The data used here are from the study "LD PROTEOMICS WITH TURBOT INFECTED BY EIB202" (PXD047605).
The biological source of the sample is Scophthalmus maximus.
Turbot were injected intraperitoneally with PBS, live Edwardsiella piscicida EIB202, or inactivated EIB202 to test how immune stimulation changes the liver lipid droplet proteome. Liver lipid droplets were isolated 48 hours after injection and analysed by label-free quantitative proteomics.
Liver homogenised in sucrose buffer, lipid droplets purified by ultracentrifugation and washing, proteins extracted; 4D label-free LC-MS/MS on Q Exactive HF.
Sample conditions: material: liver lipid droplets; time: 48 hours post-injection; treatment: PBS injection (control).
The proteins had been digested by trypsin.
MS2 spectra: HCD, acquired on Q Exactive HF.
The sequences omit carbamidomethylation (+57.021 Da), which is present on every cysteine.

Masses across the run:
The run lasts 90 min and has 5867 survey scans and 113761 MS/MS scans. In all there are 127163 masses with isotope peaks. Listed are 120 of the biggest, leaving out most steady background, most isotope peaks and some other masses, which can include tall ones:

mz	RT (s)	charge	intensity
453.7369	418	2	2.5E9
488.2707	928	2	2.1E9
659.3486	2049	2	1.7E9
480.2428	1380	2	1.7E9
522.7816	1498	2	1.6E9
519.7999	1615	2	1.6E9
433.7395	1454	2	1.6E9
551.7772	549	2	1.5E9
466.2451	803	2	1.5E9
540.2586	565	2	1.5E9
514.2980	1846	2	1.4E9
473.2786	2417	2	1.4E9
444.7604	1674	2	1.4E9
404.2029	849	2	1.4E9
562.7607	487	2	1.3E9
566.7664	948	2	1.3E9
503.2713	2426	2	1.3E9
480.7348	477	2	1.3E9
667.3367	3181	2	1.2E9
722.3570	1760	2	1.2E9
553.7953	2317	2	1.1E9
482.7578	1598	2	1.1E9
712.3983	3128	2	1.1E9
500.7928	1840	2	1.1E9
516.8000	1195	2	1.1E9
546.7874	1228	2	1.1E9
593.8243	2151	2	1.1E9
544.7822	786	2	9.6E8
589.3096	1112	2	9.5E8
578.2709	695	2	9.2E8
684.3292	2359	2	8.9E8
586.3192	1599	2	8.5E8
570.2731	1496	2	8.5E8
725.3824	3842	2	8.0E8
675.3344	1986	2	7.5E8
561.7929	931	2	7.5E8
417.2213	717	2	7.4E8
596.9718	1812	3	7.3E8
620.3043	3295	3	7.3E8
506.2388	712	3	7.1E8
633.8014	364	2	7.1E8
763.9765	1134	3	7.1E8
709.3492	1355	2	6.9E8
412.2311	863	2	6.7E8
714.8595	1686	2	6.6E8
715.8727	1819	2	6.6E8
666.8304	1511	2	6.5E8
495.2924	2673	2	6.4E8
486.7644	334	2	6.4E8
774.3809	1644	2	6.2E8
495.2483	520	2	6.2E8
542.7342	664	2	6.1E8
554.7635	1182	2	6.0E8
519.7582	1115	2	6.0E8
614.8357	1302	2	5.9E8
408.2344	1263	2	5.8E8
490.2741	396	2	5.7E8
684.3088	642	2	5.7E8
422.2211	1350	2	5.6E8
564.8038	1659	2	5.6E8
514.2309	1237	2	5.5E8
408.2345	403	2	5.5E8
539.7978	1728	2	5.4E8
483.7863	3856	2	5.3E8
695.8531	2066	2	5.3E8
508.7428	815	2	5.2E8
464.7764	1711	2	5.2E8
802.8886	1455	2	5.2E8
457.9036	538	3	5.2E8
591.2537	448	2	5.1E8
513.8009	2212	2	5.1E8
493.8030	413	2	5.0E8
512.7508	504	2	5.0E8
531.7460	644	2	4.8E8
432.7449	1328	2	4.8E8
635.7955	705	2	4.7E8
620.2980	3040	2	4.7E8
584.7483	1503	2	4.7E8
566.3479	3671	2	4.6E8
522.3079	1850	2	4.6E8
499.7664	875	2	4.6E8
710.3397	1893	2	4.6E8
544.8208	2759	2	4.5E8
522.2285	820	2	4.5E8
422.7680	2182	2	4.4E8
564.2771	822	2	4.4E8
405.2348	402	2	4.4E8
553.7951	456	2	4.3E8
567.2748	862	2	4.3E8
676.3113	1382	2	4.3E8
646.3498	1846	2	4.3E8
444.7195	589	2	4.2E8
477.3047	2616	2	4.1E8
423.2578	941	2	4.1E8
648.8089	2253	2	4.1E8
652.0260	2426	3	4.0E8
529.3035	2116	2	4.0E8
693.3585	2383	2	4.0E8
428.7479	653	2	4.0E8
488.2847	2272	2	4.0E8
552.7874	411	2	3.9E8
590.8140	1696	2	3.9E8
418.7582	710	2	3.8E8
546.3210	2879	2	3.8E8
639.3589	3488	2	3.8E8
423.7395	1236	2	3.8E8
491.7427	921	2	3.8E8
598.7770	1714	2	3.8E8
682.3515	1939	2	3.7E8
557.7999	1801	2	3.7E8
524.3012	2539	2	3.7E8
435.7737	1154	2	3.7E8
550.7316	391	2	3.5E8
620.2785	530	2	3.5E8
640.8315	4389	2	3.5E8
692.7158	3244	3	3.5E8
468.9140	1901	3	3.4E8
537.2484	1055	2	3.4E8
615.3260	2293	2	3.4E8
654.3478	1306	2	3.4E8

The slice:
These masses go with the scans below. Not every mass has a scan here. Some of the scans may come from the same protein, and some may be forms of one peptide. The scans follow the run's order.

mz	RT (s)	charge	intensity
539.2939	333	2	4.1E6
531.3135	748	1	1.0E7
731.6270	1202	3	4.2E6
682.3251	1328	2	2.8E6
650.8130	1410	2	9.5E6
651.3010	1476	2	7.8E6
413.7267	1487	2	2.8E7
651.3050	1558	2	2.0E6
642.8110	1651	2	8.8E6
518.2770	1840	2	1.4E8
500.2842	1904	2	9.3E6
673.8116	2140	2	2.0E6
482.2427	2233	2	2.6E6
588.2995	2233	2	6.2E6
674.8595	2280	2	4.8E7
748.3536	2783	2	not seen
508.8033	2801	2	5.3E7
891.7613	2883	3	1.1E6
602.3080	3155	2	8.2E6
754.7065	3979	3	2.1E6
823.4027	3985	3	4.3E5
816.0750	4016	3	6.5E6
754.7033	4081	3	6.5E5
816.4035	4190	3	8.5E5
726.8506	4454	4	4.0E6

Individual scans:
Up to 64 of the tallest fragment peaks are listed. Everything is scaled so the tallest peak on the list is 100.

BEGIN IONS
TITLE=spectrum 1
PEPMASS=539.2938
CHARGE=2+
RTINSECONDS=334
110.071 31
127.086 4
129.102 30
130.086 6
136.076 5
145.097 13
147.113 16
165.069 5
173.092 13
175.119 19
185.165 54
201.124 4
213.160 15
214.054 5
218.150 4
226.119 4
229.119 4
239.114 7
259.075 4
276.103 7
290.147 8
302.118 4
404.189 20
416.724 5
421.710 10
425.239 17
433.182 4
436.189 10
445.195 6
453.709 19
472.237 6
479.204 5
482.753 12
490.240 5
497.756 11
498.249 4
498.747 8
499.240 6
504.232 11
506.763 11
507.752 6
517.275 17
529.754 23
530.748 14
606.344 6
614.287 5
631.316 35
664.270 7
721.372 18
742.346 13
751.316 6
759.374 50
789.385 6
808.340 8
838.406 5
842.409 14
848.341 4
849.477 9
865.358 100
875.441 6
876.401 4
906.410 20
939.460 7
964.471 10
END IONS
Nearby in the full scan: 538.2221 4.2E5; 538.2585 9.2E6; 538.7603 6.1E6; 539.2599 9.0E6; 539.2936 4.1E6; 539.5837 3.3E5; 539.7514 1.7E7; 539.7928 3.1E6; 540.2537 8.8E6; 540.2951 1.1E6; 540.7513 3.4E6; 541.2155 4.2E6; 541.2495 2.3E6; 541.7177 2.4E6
Candidates, best first:
  LDKDTSLSAK (prob. 0.99)
Peak identities: y1-H2O (129.102) | y1-NH3 (130.086) | y1 (147.113) | a2 (201.124) | y2 (218.150) | b2 (229.119) | y8-NH3^2 (416.724) | b8-H2O^2 (421.710) | y8^2 (425.239) | b4 (472.237) | y9^2 (482.753) | y6 (606.344) | y7 (721.372) | b8-H2O (842.409) | y8 (849.477)
Likely also present: ATM[Oxidation]QNLNDR (2+, m/z 539.75): b2 (173.092) | y1 (175.119) | y2 (290.147) | y3 (404.189) | y4 (517.275) | y5 (631.316) | y6 (759.374) | y7 (906.410)

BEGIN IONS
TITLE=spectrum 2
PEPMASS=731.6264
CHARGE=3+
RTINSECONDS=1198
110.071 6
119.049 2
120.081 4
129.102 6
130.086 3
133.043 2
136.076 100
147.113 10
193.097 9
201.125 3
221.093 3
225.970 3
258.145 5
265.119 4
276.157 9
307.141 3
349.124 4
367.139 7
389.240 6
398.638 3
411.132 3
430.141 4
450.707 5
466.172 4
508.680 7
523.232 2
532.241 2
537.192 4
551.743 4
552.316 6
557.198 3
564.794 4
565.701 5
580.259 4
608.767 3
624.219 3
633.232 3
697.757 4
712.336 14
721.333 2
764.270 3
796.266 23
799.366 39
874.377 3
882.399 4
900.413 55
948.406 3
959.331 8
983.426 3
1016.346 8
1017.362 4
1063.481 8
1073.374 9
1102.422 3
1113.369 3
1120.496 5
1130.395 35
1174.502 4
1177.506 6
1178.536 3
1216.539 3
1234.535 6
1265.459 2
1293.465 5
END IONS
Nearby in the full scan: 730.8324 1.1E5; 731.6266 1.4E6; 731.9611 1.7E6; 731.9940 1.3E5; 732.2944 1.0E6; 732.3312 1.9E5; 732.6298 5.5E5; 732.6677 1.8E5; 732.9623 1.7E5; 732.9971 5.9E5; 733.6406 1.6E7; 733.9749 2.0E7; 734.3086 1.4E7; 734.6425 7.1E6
Candidates, best first:
  NDHPCGDYGGGYTSCYLEK (prob. 0.99)
Peak identities: H immonium (110.071) | y1-H2O (129.102) | y1-NH3 (130.086) | C(cam) immonium (133.043) | Y immonium (136.076) | y1 (147.113) | internal YG-CO (193.097) | internal YG (221.093) | y2-H2O (258.145) | internal YT (265.119) | y2 (276.157) | b3-H2O (349.124) | b3 (367.139) | y3 (389.240) | b7^2 (398.638) | internal SCY (411.132) | internal PCGD (430.141) | y7^2 (450.707) | b9^2 (508.680) | y8-H2O^2 (523.232) | y8^2 (532.241) | b10^2 (537.192) | y9-H2O^2 (551.743) | b11^2 (565.701) | y10-H2O^2 (580.259) | y11-H2O^2 (608.767) | b5 (624.219) | b13^2 (697.757) | y5 (712.336) | b7 (796.266) | y6 (799.366) | y7-H2O (882.399) | y7 (900.413) | b8 (959.331) | b9 (1016.346) | y8 (1063.481) | b10 (1073.374) | b11-NH3 (1113.369) | y9 (1120.496) | b11 (1130.395) | y11-H2O (1216.539) | y11 (1234.535) | a12 (1265.459) | b12 (1293.465)

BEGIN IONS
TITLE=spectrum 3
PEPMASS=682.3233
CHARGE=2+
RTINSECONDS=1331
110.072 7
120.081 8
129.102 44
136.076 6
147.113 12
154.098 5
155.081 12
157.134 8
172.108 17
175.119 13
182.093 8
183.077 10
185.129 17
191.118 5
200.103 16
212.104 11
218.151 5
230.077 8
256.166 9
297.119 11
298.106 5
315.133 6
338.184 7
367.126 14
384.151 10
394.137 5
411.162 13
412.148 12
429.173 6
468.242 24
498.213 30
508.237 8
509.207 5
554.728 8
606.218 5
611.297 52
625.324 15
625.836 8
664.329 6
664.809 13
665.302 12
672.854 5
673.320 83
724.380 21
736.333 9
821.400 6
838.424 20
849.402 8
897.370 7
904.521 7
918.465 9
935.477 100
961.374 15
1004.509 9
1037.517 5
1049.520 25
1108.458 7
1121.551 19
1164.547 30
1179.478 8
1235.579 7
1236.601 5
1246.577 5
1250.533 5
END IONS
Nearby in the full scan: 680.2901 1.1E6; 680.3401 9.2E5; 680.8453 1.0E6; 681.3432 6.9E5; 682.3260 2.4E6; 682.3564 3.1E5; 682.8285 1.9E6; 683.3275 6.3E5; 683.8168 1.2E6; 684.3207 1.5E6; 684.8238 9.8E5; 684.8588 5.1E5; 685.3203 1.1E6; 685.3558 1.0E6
Candidates, best first:
  QADNPNIICYR (prob. 0.99)
Peak identities: Y immonium (136.076) | a2 (172.108) | y1 (175.119) | b2-H2O (182.093) | b2-NH3 (183.077) | b2 (200.103) | internal NP (212.104) | internal DN (230.077) | b3-H2O (297.119) | b3-NH3 (298.106) | b3 (315.133) | y2 (338.184) | b4-H2O (411.162) | b4-NH3 (412.148) | b4 (429.173) | y7^2 (468.242) | y3 (498.213) | y4 (611.297) | precursor-H2O^2 (673.320) | y5 (724.380) | b7-NH3 (736.333) | y6-NH3 (821.400) | y6 (838.424) | y7 (935.477) | y8 (1049.520) | y9 (1164.547) | y10 (1235.579)

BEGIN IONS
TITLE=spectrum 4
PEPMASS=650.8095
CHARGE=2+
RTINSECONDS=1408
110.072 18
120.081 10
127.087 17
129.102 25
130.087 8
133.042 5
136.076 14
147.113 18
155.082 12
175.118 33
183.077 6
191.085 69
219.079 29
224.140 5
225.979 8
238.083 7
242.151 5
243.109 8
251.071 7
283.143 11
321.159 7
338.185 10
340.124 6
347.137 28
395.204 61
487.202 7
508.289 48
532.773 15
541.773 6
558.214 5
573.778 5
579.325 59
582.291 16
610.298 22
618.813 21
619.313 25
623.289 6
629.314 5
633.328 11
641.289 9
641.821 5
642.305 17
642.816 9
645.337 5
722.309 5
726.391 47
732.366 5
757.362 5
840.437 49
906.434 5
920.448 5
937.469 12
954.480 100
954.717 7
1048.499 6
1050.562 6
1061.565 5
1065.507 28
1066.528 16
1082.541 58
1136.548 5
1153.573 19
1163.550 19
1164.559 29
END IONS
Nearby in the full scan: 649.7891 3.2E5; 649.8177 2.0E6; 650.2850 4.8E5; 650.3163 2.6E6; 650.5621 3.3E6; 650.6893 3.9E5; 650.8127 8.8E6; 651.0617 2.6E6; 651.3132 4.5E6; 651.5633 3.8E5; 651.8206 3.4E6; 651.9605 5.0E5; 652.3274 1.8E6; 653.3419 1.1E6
Candidates, best first:
  M[Oxidation]AQNNFALGYR (prob. 0.99)
Peak identities: F immonium (120.081) | Y immonium (136.076) | b2-CH4SO (155.082) | y1 (175.118) | a2 (191.085) | b2 (219.079) | internal ALG (242.151) | internal QN (243.109) | b3-CH4SO (283.143) | y2-NH3 (321.159) | y2 (338.185) | b3 (347.137) | y3 (395.204) | y4 (508.289) | y9^2 (541.773) | y5 (579.325) | precursor-CH4SO^2 (618.813) | precursor-CH4SO^2 iso1 (619.313) | precursor-NH3^2 (642.305) | y6 (726.391) | y7 (840.437) | y8 (954.480) | y9-NH3 (1065.507) | y9 (1082.541) | y10-NH3 (1136.548) | y10 (1153.573)

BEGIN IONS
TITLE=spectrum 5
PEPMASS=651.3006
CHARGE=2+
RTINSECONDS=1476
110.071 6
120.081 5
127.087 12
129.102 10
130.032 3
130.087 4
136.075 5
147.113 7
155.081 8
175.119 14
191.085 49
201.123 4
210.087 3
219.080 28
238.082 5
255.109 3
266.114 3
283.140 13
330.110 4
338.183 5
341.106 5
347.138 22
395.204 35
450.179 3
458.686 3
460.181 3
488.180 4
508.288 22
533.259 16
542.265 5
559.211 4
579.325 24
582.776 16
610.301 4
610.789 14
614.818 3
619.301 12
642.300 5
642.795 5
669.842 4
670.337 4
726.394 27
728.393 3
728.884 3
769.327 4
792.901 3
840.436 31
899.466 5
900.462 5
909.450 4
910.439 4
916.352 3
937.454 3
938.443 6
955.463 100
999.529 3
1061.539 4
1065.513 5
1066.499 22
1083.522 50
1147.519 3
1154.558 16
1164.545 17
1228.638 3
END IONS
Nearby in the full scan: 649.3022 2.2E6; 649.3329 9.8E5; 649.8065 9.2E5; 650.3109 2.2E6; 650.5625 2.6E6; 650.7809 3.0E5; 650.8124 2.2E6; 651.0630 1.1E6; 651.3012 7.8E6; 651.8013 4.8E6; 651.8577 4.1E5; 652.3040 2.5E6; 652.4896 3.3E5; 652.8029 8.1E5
Compared with scan 4, this peptide measures about 0.98 Da heavier. The peaks in common include that scan's b3, y1, y2, y3, y4, y5, y6 and y7. Shifted by that mass, divided by the ion's charge: that scan's y8 to 955.463, y9 to 1083.522, y9^2 to 542.265, y10 to 1154.558.
Candidates, best first:
  M[Oxidation]AQN[Deamidated]NFALGYR (prob. 0.98)
Peak identities: F immonium (120.081) | Y immonium (136.075) | b2-CH4SO (155.081) | y1 (175.119) | a2 (191.085) | b2 (219.080) | b3-CH4SO (283.140) | b3-NH3 (330.110) | y2 (338.183) | b3 (347.138) | y3 (395.204) | y4 (508.288) | y9^2 (542.265) | y5 (579.325) | precursor-CH4SO^2 (619.301) | precursor-H2O^2 (642.300) | y6 (726.394) | y7 (840.436) | y8-NH3 (938.443) | y8 (955.463) | y9-NH3 (1066.499) | y9 (1083.522) | y10 (1154.558)

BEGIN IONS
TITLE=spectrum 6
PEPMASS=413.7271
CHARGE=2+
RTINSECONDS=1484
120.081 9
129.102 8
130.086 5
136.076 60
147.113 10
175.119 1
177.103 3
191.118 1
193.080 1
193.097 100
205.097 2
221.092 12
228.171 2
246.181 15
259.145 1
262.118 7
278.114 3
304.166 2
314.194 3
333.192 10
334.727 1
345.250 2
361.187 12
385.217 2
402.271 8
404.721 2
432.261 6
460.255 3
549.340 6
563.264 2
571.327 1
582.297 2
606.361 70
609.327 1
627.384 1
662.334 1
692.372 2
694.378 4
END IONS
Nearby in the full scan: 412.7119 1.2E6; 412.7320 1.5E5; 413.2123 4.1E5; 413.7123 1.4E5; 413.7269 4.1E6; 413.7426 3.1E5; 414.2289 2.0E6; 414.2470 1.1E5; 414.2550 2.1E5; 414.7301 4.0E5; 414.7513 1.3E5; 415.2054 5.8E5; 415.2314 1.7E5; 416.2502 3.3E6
Candidates, best first:
  GYGFGVVK (prob. 0.99)
Peak identities: F immonium (120.081) | y1-H2O (129.102) | y1-NH3 (130.086) | Y immonium (136.076) | y1 (147.113) | internal GF-CO (177.103) | a2 (193.097) | internal GF (205.097) | b2 (221.092) | y2-H2O (228.171) | y2 (246.181) | internal GFG (262.118) | b3 (278.114) | internal FGV (304.166) | y3 (345.250) | internal GFGV (361.187) | y7^2 (385.217) | y4 (402.271) | precursor-H2O^2 (404.721) | y5 (549.340) | b6-H2O (563.264) | y6 (606.361) | b7-H2O (662.334)

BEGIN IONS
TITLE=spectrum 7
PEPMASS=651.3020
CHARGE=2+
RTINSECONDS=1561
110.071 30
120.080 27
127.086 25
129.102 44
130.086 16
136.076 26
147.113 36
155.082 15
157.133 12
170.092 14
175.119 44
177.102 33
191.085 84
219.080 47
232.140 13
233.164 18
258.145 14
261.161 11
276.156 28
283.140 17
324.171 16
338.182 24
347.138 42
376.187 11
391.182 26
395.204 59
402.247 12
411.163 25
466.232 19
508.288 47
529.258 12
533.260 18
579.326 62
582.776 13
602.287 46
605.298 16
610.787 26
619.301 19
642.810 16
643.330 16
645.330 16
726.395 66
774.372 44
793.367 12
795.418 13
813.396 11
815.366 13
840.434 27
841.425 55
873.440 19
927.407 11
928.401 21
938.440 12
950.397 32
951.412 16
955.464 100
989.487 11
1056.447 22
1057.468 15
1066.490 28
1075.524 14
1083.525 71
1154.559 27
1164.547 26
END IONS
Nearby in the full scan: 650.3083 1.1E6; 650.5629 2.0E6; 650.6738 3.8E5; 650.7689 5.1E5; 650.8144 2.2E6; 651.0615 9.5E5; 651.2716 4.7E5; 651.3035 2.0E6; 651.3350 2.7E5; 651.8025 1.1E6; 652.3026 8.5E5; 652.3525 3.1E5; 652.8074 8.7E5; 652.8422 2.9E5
Same precursor as scan 5. A modification may sit on another residue here, which would move the fragments between the two sites. Shared peaks include scan 5's y2, y3, y4, y5, y6, y8, y9 and y10.
Candidates, best first:
  M[Oxidation]AQNN[Deamidated]FALGYR (prob. 0.80)
  M[Oxidation]AQN[Deamidated]NFALGYR (prob. 0.20)
The doubt is over which residue is modified.
Peak identities, assuming the first: F immonium (120.080) | Y immonium (136.076) | b2-CH4SO (155.082) | y1 (175.119) | a2 (191.085) | b2 (219.080) | b3-CH4SO (283.140) | y2 (338.182) | b3 (347.138) | y3 (395.204) | y4 (508.288) | y5 (579.326) | precursor-CH4SO^2 (619.301) | y6 (726.395) | y7 (841.425) | y8-NH3 (938.440) | y8 (955.464) | y9-NH3 (1066.490) | y9 (1083.525) | y10 (1154.559)

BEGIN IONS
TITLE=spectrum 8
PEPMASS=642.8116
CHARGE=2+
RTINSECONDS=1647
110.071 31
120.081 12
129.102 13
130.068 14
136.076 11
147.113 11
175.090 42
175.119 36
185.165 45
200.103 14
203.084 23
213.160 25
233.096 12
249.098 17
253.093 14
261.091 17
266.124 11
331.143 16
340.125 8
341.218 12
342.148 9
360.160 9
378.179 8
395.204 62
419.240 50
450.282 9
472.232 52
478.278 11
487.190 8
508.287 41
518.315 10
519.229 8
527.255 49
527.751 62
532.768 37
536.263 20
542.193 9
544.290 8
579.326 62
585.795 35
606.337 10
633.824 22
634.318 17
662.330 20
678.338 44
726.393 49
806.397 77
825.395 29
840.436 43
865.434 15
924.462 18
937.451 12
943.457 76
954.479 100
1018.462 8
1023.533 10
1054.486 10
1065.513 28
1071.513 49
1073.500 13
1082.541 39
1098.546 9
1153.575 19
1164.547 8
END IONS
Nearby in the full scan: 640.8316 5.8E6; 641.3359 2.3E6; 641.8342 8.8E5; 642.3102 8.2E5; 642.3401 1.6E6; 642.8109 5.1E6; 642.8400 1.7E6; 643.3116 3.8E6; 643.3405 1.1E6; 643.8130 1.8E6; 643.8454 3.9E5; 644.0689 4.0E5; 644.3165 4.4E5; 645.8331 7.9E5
Relative to scan 4, the neutral mass is about 16.00 Da lighter. The peaks in common include scan 4's y3, y4, y5, y6, y7, y8, y9 and y10. Shifted by that mass: that scan's b2 to 203.084, b3 to 331.143.
Candidates, best first:
  MAQNNFALGYR (prob. 0.99)
Peak identities: F immonium (120.081) | Y immonium (136.076) | a2 (175.090) | y1 (175.119) | b2 (203.084) | b3 (331.143) | y3-NH3 (378.179) | y3 (395.204) | y4 (508.287) | y5 (579.326) | y6 (726.393) | y7 (840.436) | y8-NH3 (937.451) | y8 (954.479) | y9-NH3 (1065.513) | y9 (1082.541) | y10 (1153.575)

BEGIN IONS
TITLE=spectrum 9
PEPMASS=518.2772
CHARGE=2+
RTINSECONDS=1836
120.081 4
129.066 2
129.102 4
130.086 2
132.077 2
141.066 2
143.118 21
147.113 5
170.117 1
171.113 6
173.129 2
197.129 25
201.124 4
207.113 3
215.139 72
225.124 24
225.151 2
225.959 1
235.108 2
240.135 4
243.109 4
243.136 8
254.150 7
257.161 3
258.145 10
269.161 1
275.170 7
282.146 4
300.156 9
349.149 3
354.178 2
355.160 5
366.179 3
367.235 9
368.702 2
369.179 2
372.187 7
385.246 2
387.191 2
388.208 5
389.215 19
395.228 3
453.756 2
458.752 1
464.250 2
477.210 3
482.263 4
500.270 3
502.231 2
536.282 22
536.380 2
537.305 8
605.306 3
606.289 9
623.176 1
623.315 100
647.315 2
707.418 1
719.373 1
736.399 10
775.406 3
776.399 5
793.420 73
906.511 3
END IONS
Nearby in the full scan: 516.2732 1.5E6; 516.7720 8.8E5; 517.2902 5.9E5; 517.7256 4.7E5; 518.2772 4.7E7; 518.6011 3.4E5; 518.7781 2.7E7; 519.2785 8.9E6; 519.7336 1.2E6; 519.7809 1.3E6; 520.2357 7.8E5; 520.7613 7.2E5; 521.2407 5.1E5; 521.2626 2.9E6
Candidates, best first:
  ELGLSFNQK (prob. 0.99)
Peak identities: F immonium (120.081) | y1-H2O (129.102) | y1-NH3 (130.086) | internal LG-CO (143.118) | y1 (147.113) | internal LG (171.113) | internal LS-CO (173.129) | internal LS (201.124) | internal SF-CO (207.113) | a2 (215.139) | b2-H2O (225.124) | internal SF (235.108) | internal NQ (243.109) | b2 (243.136) | y2-H2O (257.161) | y2-NH3 (258.145) | y2 (275.170) | b3-H2O (282.146) | b3 (300.156) | internal SFN (349.149) | y6^2 (368.702) | y3-NH3 (372.187) | y7-H2O^2 (388.208) | y3 (389.215) | b4-H2O (395.228) | y8^2 (453.756) | internal SFNQ (477.210) | b5-H2O (482.263) | b5 (500.270) | y4 (536.282) | y5-H2O (605.306) | y5-NH3 (606.289) | y5 (623.315) | y6-NH3 (719.373) | y6 (736.399) | y7-H2O (775.406) | y7-NH3 (776.399) | y7 (793.420) | y8 (906.511)

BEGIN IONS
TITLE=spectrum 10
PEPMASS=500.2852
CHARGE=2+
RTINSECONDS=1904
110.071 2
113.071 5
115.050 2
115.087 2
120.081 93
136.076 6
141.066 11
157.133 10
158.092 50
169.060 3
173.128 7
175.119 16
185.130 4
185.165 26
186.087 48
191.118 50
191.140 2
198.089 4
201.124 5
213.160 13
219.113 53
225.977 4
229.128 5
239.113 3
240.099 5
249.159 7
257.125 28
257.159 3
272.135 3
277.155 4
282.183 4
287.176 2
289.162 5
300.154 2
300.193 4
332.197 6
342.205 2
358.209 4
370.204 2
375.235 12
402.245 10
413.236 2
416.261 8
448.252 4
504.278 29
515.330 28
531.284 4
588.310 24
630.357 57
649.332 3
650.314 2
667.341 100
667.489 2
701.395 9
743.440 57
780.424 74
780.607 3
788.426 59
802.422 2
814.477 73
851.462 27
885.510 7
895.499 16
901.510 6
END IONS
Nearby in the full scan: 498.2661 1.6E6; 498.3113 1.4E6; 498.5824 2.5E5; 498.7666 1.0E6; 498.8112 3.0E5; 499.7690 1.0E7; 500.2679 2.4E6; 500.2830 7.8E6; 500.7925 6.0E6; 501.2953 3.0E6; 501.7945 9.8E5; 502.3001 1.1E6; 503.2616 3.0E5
Candidates, best first:
  NAALDLINR (prob. 0.99)
Peak identities: a2 (158.092) | b2-NH3 (169.060) | y1 (175.119) | b2 (186.087) | a3 (229.128) | b3-H2O (239.113) | b3-NH3 (240.099) | b3 (257.125) | y2-NH3 (272.135) | y2 (289.162) | internal ALD (300.154) | b4 (370.204) | y3 (402.245) | internal ALDL (413.236) | y4 (515.330) | y5 (630.357) | y6 (743.440) | y7 (814.477) | y8 (885.510)
Likely also present: FAIYETVR (2+, m/z 499.77): b2 (219.113) | b3 (332.197) | y3 (375.235) | y4 (504.278) | y5 (667.341) | y6 (780.424) | y7 (851.462)

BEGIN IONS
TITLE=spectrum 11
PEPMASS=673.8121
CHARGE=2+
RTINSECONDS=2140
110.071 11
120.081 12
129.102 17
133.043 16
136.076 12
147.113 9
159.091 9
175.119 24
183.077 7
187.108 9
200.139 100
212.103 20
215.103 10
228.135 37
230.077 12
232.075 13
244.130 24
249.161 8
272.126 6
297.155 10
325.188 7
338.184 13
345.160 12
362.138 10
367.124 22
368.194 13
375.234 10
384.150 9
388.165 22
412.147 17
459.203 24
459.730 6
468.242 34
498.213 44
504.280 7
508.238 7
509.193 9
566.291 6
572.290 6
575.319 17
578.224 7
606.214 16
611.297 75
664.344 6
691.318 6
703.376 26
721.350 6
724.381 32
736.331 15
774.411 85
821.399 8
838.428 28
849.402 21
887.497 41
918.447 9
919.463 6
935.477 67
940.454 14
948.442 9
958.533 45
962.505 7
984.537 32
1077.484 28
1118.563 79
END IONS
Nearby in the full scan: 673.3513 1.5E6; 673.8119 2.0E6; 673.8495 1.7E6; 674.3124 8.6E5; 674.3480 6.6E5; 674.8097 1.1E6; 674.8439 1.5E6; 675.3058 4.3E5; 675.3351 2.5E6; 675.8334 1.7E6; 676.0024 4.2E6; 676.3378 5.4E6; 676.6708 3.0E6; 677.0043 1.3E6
Relative to scan 3, this peptide measures about 17.02 Da lighter. The peaks in common include that scan's y1, y2, y3, y4, y5, y6, y7 and y7^2. Moved by the same mass: scan 3's b2 to 183.077, b4 to 412.147.
Candidates, best first:
  [Gln->pyro-Glu]-QADNPNIICYR (prob. 0.99)
Peak identities: C(cam) immonium (133.043) | Y immonium (136.076) | y1 (175.119) | b2 (183.077) | internal PNI (325.188) | y2 (338.184) | a4 (384.150) | b4 (412.147) | y7-NH3^2 (459.730) | y7^2 (468.242) | y3 (498.213) | b6-NH3 (606.214) | y4 (611.297) | y5 (724.381) | b7 (736.331) | y6-NH3 (821.399) | y6 (838.428) | y7-NH3 (918.447) | y7 (935.477)

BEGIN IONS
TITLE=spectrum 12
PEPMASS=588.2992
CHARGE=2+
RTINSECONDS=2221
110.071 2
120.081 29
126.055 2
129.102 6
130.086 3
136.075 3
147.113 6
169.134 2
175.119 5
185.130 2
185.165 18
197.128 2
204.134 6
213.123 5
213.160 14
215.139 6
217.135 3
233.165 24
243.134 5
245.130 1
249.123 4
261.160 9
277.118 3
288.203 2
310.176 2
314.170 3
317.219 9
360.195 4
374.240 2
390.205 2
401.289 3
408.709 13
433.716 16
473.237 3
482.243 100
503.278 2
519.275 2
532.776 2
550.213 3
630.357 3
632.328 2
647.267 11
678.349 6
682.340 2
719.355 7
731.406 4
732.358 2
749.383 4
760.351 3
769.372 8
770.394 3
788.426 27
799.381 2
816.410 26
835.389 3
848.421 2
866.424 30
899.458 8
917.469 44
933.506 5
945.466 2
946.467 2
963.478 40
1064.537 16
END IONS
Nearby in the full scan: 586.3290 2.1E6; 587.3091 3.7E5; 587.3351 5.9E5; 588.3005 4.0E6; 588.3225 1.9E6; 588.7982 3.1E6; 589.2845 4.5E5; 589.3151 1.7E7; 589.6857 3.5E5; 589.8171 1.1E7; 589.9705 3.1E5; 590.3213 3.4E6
Candidates, best first:
  [Acetyl]-AVPPSYSDLGK (prob. 0.99)
Peak identities: y1-H2O (129.102) | y1-NH3 (130.086) | Y immonium (136.075) | y1 (147.113) | internal VP-CO (169.134) | a2 (185.130) | internal VP (197.128) | y2 (204.134) | b2 (213.123) | b3 (310.176) | y3 (317.219) | y8^2 (433.716) | y9-H2O^2 (473.237) | y9^2 (482.243) | y5 (519.275) | internal PSYSD (550.213) | internal PPSYSD (647.267) | y6 (682.340) | y7 (769.372) | y8-H2O (848.421) | y8 (866.424) | y9-H2O (945.466) | y9-H2O iso1 (946.467) | y9 (963.478)
Likely also present: LVFPSEENLK (2+, m/z 588.32): b2 (213.160) | y3 (374.240) | y5 (632.328) | y6 (719.355) | y7 (816.410)

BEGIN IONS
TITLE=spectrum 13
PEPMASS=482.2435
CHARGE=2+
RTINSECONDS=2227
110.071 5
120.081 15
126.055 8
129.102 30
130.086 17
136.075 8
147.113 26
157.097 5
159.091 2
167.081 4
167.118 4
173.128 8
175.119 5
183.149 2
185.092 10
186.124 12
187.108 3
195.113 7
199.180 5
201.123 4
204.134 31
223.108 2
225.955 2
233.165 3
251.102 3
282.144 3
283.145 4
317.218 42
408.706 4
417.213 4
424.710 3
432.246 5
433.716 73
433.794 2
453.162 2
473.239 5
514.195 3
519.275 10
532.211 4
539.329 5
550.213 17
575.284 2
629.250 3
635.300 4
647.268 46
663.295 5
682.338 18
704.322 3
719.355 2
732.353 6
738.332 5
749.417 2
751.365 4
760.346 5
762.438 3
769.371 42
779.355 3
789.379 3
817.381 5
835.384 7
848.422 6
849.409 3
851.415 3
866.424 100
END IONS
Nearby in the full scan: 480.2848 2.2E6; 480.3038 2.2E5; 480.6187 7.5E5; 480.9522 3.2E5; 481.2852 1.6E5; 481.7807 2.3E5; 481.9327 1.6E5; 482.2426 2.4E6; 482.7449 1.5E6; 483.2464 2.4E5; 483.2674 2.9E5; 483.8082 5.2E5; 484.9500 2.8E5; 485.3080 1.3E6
Relative to scan 12, the neutral mass is about 212.11 Da lighter. The two peak together, so the shorter may have broken off the longer in the ion source. Recurring here: scan 12's y1, y2, y3, y5, y6, y7, y8 and y8^2.
Candidates, best first:
  PPSYSDLGK (prob. 0.99)
Peak identities: y1-H2O (129.102) | y1-NH3 (130.086) | Y immonium (136.075) | y1 (147.113) | internal PS-CO (157.097) | internal PS-H2O (167.081) | a2 (167.118) | internal PS (185.092) | y2-H2O (186.124) | y2-NH3 (187.108) | b2 (195.113) | y2 (204.134) | internal SY-CO (223.108) | internal SY (251.102) | b3 (282.144) | y3 (317.218) | y8-H2O^2 (424.710) | y4 (432.246) | y8^2 (433.716) | internal SYSD (453.162) | precursor-H2O^2 (473.239) | y5 (519.275) | internal PSYSD (550.213) | b6-H2O (629.250) | b6 (647.268) | internal PSYSDL (663.295) | y6 (682.338) | a7 (732.353) | y7-H2O (751.365) | b7 (760.346) | y7 (769.371) | y8-H2O (848.422) | y8 (866.424)

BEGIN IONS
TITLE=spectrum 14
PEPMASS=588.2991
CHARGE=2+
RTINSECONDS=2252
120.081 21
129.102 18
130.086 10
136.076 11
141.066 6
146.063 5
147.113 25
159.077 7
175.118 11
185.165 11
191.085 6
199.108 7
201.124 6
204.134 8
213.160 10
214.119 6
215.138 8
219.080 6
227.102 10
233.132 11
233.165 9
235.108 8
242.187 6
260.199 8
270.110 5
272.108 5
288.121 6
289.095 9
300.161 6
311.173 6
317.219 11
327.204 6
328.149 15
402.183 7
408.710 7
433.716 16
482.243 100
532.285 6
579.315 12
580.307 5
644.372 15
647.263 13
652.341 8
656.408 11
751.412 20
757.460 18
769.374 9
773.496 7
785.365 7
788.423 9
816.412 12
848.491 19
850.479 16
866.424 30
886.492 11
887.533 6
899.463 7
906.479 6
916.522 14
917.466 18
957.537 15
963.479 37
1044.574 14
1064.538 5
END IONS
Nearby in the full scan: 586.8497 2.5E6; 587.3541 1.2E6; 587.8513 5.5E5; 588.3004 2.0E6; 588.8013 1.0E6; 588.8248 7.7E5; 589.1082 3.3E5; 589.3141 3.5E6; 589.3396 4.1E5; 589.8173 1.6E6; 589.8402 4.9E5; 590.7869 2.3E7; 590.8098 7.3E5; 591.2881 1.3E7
The same precursor as scan 12. Shared peaks include scan 12's y1, y2, y3, y7, y8, y8^2, y9 and y9^2.
Candidates, best first:
  [Acetyl]-AVPPSYSDLGK (prob. 0.99)
Peak identities: y1-H2O (129.102) | y1-NH3 (130.086) | Y immonium (136.076) | y1 (147.113) | y2 (204.134) | y3 (317.219) | y8^2 (433.716) | y9^2 (482.243) | internal PPSYSD (647.263) | y7 (769.374) | y8 (866.424) | y9 (963.479)

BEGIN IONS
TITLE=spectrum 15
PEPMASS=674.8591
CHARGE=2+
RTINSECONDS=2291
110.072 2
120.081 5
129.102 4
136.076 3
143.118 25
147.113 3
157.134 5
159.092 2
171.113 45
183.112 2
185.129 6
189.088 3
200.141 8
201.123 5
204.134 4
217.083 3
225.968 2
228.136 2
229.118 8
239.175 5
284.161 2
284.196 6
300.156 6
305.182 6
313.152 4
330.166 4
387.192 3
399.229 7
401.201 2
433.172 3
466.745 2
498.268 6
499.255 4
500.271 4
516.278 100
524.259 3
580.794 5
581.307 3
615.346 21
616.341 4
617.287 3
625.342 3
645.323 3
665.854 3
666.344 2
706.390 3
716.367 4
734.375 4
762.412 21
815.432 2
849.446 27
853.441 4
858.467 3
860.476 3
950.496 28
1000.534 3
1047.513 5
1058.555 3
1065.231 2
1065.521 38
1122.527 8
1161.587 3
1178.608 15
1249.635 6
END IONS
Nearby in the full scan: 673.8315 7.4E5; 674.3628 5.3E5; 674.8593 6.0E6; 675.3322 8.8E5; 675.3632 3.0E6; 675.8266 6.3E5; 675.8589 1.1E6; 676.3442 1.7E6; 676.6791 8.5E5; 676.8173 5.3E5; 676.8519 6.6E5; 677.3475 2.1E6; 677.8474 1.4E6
Candidates, best first:
  VALDTSFVPNTGK (prob. 0.99)
Peak identities: F immonium (120.081) | y1-H2O (129.102) | a2 (143.118) | y1 (147.113) | internal AL-CO (157.134) | b2 (171.113) | internal AL (185.129) | internal TS (189.088) | internal LD-CO (201.123) | y2 (204.134) | internal DT (217.083) | internal LD (229.118) | b3 (284.196) | internal ALD (300.156) | y3 (305.182) | internal PNT (313.152) | internal LDT (330.166) | b4 (399.229) | internal ALDT (401.201) | y9-H2O^2 (466.745) | y5-H2O (498.268) | y5-NH3 (499.255) | b5 (500.271) | y5 (516.278) | y10-H2O^2 (524.259) | y11-H2O^2 (580.794) | y6 (615.346) | precursor-H2O^2 (665.854) | precursor-NH3^2 (666.344) | b7-H2O (716.367) | b7 (734.375) | y7 (762.412) | b8-H2O (815.432) | y8 (849.446) | y9 (950.496) | y10-H2O (1047.513) | y10 (1065.521) | y11-NH3 (1161.587) | y11 (1178.608) | y12 (1249.635)

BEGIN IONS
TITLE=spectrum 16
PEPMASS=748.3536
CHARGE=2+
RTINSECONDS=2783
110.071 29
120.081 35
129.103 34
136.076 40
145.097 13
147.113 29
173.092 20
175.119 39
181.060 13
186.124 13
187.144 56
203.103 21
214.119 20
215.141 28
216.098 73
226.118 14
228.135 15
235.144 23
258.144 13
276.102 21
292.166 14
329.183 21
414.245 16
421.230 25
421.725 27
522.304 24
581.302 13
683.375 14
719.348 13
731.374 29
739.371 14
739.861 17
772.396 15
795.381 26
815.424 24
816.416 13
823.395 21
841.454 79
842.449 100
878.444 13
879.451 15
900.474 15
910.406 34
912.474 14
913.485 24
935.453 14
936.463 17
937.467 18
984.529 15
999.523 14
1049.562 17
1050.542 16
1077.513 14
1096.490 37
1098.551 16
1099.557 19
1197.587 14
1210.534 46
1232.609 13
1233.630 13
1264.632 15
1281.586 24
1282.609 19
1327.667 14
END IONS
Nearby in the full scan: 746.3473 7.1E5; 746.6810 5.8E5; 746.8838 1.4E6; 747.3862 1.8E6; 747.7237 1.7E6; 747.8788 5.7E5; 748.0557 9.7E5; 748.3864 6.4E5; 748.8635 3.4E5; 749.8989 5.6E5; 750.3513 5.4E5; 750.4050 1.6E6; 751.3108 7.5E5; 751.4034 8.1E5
Candidates, best first:
  TAINWDYCSPLR (prob. 0.99)
Peak identities: Y immonium (136.076) | a2 (145.097) | b2 (173.092) | y1 (175.119) | y6 (795.381) | y7 (910.406) | y8 (1096.490) | y9 (1210.534)

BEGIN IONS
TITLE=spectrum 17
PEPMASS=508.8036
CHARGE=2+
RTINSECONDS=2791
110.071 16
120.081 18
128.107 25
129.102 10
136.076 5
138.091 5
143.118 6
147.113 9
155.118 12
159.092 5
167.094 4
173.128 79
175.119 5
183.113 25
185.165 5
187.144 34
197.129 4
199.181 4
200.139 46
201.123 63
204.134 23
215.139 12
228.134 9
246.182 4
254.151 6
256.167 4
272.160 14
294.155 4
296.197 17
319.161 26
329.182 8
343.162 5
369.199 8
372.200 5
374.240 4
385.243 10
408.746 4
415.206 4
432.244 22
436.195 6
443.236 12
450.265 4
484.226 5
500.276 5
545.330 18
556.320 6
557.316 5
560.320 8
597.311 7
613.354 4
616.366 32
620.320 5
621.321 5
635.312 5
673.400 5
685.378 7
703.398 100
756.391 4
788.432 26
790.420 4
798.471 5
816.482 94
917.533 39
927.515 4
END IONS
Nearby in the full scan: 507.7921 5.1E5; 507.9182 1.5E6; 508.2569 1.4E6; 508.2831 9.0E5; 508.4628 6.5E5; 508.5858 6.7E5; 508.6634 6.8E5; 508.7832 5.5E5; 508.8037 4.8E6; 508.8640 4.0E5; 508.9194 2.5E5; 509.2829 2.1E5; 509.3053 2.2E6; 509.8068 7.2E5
Candidates, best first:
  VTLSALIDGK (prob. 0.99)
Peak identities: y1-H2O (129.102) | y1 (147.113) | a2 (173.128) | b2-H2O (183.113) | internal TL-CO (187.144) | internal TL-H2O (197.129) | b2 (201.123) | y2 (204.134) | internal TL (215.139) | internal LSA-H2O (254.151) | internal LSA (272.160) | b3-H2O (296.197) | y3 (319.161) | internal LSAL (385.243) | y8^2 (408.746) | y4 (432.244) | y9-H2O^2 (450.265) | y5 (545.330) | y6 (616.366) | y7 (703.398) | y8-H2O (798.471) | y8 (816.482) | y9 (917.533)

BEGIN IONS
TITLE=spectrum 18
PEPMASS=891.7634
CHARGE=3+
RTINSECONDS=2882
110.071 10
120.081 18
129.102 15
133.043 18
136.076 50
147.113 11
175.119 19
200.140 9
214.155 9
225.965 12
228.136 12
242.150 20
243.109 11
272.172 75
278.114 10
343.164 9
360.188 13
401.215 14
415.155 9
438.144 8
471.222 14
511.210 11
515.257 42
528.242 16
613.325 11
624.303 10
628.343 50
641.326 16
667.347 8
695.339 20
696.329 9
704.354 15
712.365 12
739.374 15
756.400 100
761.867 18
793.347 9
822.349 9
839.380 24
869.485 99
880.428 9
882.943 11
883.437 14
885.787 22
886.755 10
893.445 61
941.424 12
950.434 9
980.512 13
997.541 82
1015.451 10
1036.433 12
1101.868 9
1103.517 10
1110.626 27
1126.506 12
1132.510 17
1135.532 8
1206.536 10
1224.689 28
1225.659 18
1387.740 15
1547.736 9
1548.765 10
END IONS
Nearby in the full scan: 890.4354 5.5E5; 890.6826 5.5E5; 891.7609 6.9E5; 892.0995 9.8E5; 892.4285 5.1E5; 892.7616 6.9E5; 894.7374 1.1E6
Candidates, best first:
  IDNQGLANDGQCYNLQIQLNEPR (prob. 0.99)
Peak identities: C(cam) immonium (133.043) | Y immonium (136.076) | y1 (175.119) | internal NL-CO (200.140) | internal LQ-CO (214.155) | internal NL (228.136) | internal LQ (242.150) | internal NQ (243.109) | y2 (272.172) | internal YN (278.114) | b3 (343.164) | y3 (401.215) | internal DNQG (415.155) | internal CYN (438.144) | b4 (471.222) | b5-NH3 (511.210) | y4 (515.257) | b5 (528.242) | b6-NH3 (624.303) | y5 (628.343) | b6 (641.326) | b7-NH3 (695.339) | b7 (712.365) | y6-NH3 (739.374) | y6 (756.400) | y7 (869.485) | b9 (941.424) | y8-NH3 (980.512) | y8 (997.541) | y9 (1110.626) | b11 (1126.506) | y11 (1387.740)

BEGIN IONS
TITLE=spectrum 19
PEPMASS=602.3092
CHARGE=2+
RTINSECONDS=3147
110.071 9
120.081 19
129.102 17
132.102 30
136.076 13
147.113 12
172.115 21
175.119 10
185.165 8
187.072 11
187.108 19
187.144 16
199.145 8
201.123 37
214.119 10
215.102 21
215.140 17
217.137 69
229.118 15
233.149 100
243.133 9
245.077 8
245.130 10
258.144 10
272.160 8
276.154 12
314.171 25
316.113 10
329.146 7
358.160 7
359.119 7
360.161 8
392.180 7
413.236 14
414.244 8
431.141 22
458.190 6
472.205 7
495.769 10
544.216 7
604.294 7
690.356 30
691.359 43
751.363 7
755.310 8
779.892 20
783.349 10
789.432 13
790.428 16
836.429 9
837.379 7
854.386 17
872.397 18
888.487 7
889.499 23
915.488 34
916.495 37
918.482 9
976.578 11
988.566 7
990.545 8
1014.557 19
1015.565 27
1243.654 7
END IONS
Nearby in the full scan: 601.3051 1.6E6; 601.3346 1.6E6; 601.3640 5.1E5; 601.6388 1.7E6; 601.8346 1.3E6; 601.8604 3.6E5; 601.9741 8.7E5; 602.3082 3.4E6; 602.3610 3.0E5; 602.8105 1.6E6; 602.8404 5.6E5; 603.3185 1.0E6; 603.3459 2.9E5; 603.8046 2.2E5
Candidates, best first:
  VNDELETAVTL (prob. 0.99)
Peak identities: y1 (132.102) | b2 (214.119) | y2-H2O (215.140) | y2 (233.149) | internal TAV (272.160) | b3 (329.146) | internal DEL (358.160) | internal NDE (359.119) | b4 (458.190) | internal NDEL (472.205) | b7-H2O (783.349) | b8-H2O (854.386) | b8 (872.397)

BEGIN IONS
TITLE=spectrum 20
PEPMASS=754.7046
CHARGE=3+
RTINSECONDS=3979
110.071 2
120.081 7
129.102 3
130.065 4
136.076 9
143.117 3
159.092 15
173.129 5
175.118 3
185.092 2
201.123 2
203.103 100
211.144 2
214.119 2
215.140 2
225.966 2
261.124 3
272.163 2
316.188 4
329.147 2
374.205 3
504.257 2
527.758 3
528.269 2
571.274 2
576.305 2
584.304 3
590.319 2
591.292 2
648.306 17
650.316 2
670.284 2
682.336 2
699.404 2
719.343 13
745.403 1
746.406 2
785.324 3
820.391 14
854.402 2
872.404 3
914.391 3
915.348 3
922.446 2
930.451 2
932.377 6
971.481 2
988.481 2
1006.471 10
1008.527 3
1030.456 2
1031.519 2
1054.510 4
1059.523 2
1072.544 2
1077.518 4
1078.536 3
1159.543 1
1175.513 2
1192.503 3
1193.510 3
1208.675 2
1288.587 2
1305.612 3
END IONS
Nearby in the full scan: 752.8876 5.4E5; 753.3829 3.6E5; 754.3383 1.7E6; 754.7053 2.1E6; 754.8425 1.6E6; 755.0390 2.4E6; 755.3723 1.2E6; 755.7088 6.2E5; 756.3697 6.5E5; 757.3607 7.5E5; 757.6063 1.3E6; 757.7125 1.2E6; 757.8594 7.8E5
Relative to scan 19, this peptide measures about 1058.49 Da heavier. Recurring here: that scan's b2, b3 and b8.
Candidates, best first:
  VNDELETAVTLAWTAGSNNTR (prob. 0.99)
Peak identities: W immonium (159.092) | y1 (175.118) | b2 (214.119) | internal TAV (272.163) | b3 (329.147) | y4 (504.257) | b5 (571.274) | y5 (591.292) | y6 (648.306) | y7 (719.343) | y8 (820.391) | b8-H2O (854.402) | b8 (872.404) | b9 (971.481) | y9 (1006.471) | b10-H2O (1054.510) | y10 (1077.518)

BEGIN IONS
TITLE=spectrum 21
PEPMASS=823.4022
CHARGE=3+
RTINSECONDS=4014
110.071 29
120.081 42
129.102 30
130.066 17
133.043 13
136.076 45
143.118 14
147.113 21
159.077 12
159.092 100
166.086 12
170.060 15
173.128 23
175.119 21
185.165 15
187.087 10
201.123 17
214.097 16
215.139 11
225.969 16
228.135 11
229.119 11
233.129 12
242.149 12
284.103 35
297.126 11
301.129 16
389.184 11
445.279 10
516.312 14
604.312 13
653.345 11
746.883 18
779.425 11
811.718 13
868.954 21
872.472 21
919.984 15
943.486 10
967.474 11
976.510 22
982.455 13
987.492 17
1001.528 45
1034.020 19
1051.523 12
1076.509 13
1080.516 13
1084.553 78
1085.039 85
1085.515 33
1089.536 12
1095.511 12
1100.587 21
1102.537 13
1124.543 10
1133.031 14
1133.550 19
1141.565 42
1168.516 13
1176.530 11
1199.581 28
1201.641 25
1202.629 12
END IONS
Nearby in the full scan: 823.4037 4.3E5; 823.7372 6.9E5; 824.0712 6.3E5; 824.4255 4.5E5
Candidates, best first:
  WNTDNTLATEVTVEDQLAQGLK with a sodium ion in place of a proton (+21.982 Da) (unlocalised) (prob. 0.90)
Peak identities: y1-H2O (129.102) | y1 (147.113) | W immonium (159.092) | b2-NH3 (284.103) | b2 (301.129) | y4 (445.279) | y5 (516.312) | y16^2 (868.954) | y8 (872.472) | y18^2 (976.510) | y9 (1001.528) | y19^2 (1034.020) | y20^2 (1084.553) | y10 (1100.587) | y21-NH3^2 (1133.031) | y21^2 (1141.565) | y11 (1201.641)

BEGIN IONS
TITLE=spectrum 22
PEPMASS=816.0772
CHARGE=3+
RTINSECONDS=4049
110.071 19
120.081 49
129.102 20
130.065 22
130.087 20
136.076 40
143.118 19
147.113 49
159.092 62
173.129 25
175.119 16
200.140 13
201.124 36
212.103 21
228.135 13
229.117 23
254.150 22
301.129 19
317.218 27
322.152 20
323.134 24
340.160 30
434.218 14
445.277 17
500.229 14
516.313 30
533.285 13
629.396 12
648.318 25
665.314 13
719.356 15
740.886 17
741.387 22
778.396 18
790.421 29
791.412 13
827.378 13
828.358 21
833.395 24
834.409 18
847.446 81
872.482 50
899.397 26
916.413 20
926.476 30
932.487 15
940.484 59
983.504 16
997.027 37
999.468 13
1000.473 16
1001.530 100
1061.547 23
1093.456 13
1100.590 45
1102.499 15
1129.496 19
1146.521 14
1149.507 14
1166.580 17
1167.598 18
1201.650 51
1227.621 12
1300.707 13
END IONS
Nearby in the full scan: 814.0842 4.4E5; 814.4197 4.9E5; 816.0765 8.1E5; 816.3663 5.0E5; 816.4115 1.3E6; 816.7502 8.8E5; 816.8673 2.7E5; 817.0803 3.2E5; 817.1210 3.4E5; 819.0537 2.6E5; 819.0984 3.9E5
Relative to scan 21, this peptide measures about 21.97 Da lighter. Shared peaks include scan 21's b2, y1, y4, y5, y8, y9, y10 and y11.
Candidates, best first:
  WNTDNTLATEVTVEDQLAQGLK (prob. 0.99)
Peak identities: y1-H2O (129.102) | y1-NH3 (130.087) | y1 (147.113) | W immonium (159.092) | b2 (301.129) | y3 (317.218) | y4 (445.277) | y5 (516.313) | y6 (629.396) | b7-H2O (827.378) | b7-NH3 (828.358) | y8 (872.482) | b8-NH3 (899.397) | b8 (916.413) | y9-H2O (983.504) | y9 (1001.530) | y10 (1100.590) | y11 (1201.650) | y12 (1300.707)

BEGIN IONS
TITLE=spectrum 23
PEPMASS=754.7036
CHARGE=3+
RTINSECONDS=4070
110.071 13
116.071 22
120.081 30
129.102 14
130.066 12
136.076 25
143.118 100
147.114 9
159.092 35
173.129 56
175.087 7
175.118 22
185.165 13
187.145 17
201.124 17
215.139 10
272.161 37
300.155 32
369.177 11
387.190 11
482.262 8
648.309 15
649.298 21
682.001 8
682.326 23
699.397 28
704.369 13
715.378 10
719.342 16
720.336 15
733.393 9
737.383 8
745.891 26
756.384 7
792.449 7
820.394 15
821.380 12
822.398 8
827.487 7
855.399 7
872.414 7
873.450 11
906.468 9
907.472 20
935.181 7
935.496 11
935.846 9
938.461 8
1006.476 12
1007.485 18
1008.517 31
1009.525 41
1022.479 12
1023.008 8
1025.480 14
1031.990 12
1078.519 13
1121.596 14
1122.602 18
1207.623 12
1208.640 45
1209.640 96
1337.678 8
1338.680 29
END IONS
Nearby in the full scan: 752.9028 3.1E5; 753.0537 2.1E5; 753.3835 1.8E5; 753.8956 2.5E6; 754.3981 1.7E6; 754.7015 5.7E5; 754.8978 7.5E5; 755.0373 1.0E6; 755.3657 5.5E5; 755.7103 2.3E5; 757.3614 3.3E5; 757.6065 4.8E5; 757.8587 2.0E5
The same precursor as scan 20, but 2 min later. The peaks in common include that scan's b8, y1, y6, y7, y8 and y9.
Candidates, best first:
  VNDELETAVTLAWTAGSNNTR (prob. 0.90)
Peak identities: W immonium (159.092) | y1 (175.118) | y6 (648.309) | y7 (719.342) | y8 (820.394) | b8 (872.414) | y9 (1006.476)

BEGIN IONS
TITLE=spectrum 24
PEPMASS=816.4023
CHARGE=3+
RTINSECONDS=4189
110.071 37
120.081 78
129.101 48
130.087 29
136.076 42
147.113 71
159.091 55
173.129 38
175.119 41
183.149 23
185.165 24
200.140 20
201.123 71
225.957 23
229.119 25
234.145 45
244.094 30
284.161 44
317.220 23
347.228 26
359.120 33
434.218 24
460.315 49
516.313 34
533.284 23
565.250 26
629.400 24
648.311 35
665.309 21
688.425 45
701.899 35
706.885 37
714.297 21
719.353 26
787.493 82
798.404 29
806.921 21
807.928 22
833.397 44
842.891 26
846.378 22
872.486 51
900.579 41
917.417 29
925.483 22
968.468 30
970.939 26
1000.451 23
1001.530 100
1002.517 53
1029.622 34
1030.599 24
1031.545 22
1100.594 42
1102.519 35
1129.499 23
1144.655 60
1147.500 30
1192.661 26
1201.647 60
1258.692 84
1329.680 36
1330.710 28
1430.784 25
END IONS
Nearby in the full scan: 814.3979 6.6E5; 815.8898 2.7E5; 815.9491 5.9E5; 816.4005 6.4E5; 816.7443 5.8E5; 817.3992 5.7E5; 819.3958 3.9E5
Candidates, best first:
  WN[Deamidated]TDNTLATEVTVEDQLAQGLK (prob. 0.50)
  WNTDN[Deamidated]TLATEVTVEDQLAQGLK (prob. 0.40)
The doubt is over which residue is modified.
Peak identities, assuming the first: y1-H2O (129.101) | y1-NH3 (130.087) | y1 (147.113) | W immonium (159.091) | y3 (317.220) | y5 (516.313) | y6 (629.400) | b7 (846.378) | y8 (872.486) | b8 (917.417) | b9-H2O (1000.451) | y9 (1001.530) | y10 (1100.594) | b10-H2O (1129.499) | b10 (1147.500) | y11 (1201.647)

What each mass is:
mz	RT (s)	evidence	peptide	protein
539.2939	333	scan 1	LDKDTSLSAK	Non-selective voltage-gated ion channel VDAC3 (A0A8D3C0D4)
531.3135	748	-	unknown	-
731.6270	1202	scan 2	NDHPCGDYGGGYTSCYLEK	Uncharacterized protein (A0A2U9BM48)
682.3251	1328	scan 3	QADNPNIICYR	Uncharacterized protein (A0A2U9BM48)
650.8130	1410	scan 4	M[Oxidation]AQNNFALGYR	Non-selective voltage-gated ion channel VDAC3 (A0A8D3C0D4)
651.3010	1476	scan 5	M[Oxidation]AQN[Deamidated]NFALGYR	Non-selective voltage-gated ion channel VDAC3 (A0A8D3C0D4)
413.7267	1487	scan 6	GYGFGVVK	Non-selective voltage-gated ion channel VDAC3 (A0A8D3C0D4)
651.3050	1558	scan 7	M[Oxidation]AQNN[Deamidated]FALGYR (site uncertain)	Non-selective voltage-gated ion channel VDAC3 (A0A8D3C0D4)
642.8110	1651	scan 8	MAQNNFALGYR	Non-selective voltage-gated ion channel VDAC3 (A0A8D3C0D4)
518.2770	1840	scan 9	ELGLSFNQK	Non-selective voltage-gated ion channel VDAC3 (A0A8D3C0D4)
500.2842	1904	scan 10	NAALDLINR	Uncharacterized protein (A0A2U9BM48)
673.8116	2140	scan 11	[Gln->pyro-Glu]-QADNPNIICYR	Uncharacterized protein (A0A2U9BM48)
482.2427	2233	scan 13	PPSYSDLGK	Non-selective voltage-gated ion channel VDAC3 (A0A8D3C0D4)
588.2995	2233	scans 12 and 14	[Acetyl]-AVPPSYSDLGK	Non-selective voltage-gated ion channel VDAC3 (A0A8D3C0D4)
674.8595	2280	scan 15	VALDTSFVPNTGK	Non-selective voltage-gated ion channel VDAC3 (A0A8D3C0D4)
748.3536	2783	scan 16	TAINWDYCSPLR	Uncharacterized protein (A0A2U9BM48)
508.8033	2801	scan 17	VTLSALIDGK	Non-selective voltage-gated ion channel VDAC3 (A0A8D3C0D4)
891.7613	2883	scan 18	IDNQGLANDGQCYNLQIQLNEPR	Uncharacterized protein (A0A2U9BM48)
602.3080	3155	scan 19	VNDELETAVTL	Non-selective voltage-gated ion channel VDAC3 (A0A8D3C0D4)
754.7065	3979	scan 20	VNDELETAVTLAWTAGSNNTR	Non-selective voltage-gated ion channel VDAC3 (A0A8D3C0D4)
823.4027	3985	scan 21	WNTDNTLATEVTVEDQLAQGLK, carrying a sodium ion in place of a proton (+21.982 Da) at an undetermined site	Non-selective voltage-gated ion channel VDAC3 (A0A8D3C0D4)
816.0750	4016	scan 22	WNTDNTLATEVTVEDQLAQGLK	Non-selective voltage-gated ion channel VDAC3 (A0A8D3C0D4)
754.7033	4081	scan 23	VNDELETAVTLAWTAGSNNTR	Non-selective voltage-gated ion channel VDAC3 (A0A8D3C0D4)
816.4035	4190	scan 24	WN[Deamidated]TDNTLATEVTVEDQLAQGLK (site uncertain)	Non-selective voltage-gated ion channel VDAC3 (A0A8D3C0D4)
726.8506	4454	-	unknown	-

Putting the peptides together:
- Scans 1, 4, 5, 6, 7, 8, 9, 12, 13, 14, 15, 17, 19, 20, 21, 22, 23 and 24: 11 peptides of Non-selective voltage-gated ion channel VDAC3 (zgc:56235, A0A8D3C0D4). These scans cover residues 33-43, 52-59, 97-140, 193-203, 227-247, 256-265 and 286-295 of its 312 residues.
- Scans 2, 3, 10, 11, 16 and 18: 5 peptides of Uncharacterized protein (SMAX5B_006899, A0A2U9BM48). These scans cover residues 96-114, 155-166, 220-230, 272-280 and 302-324 of its 398 residues.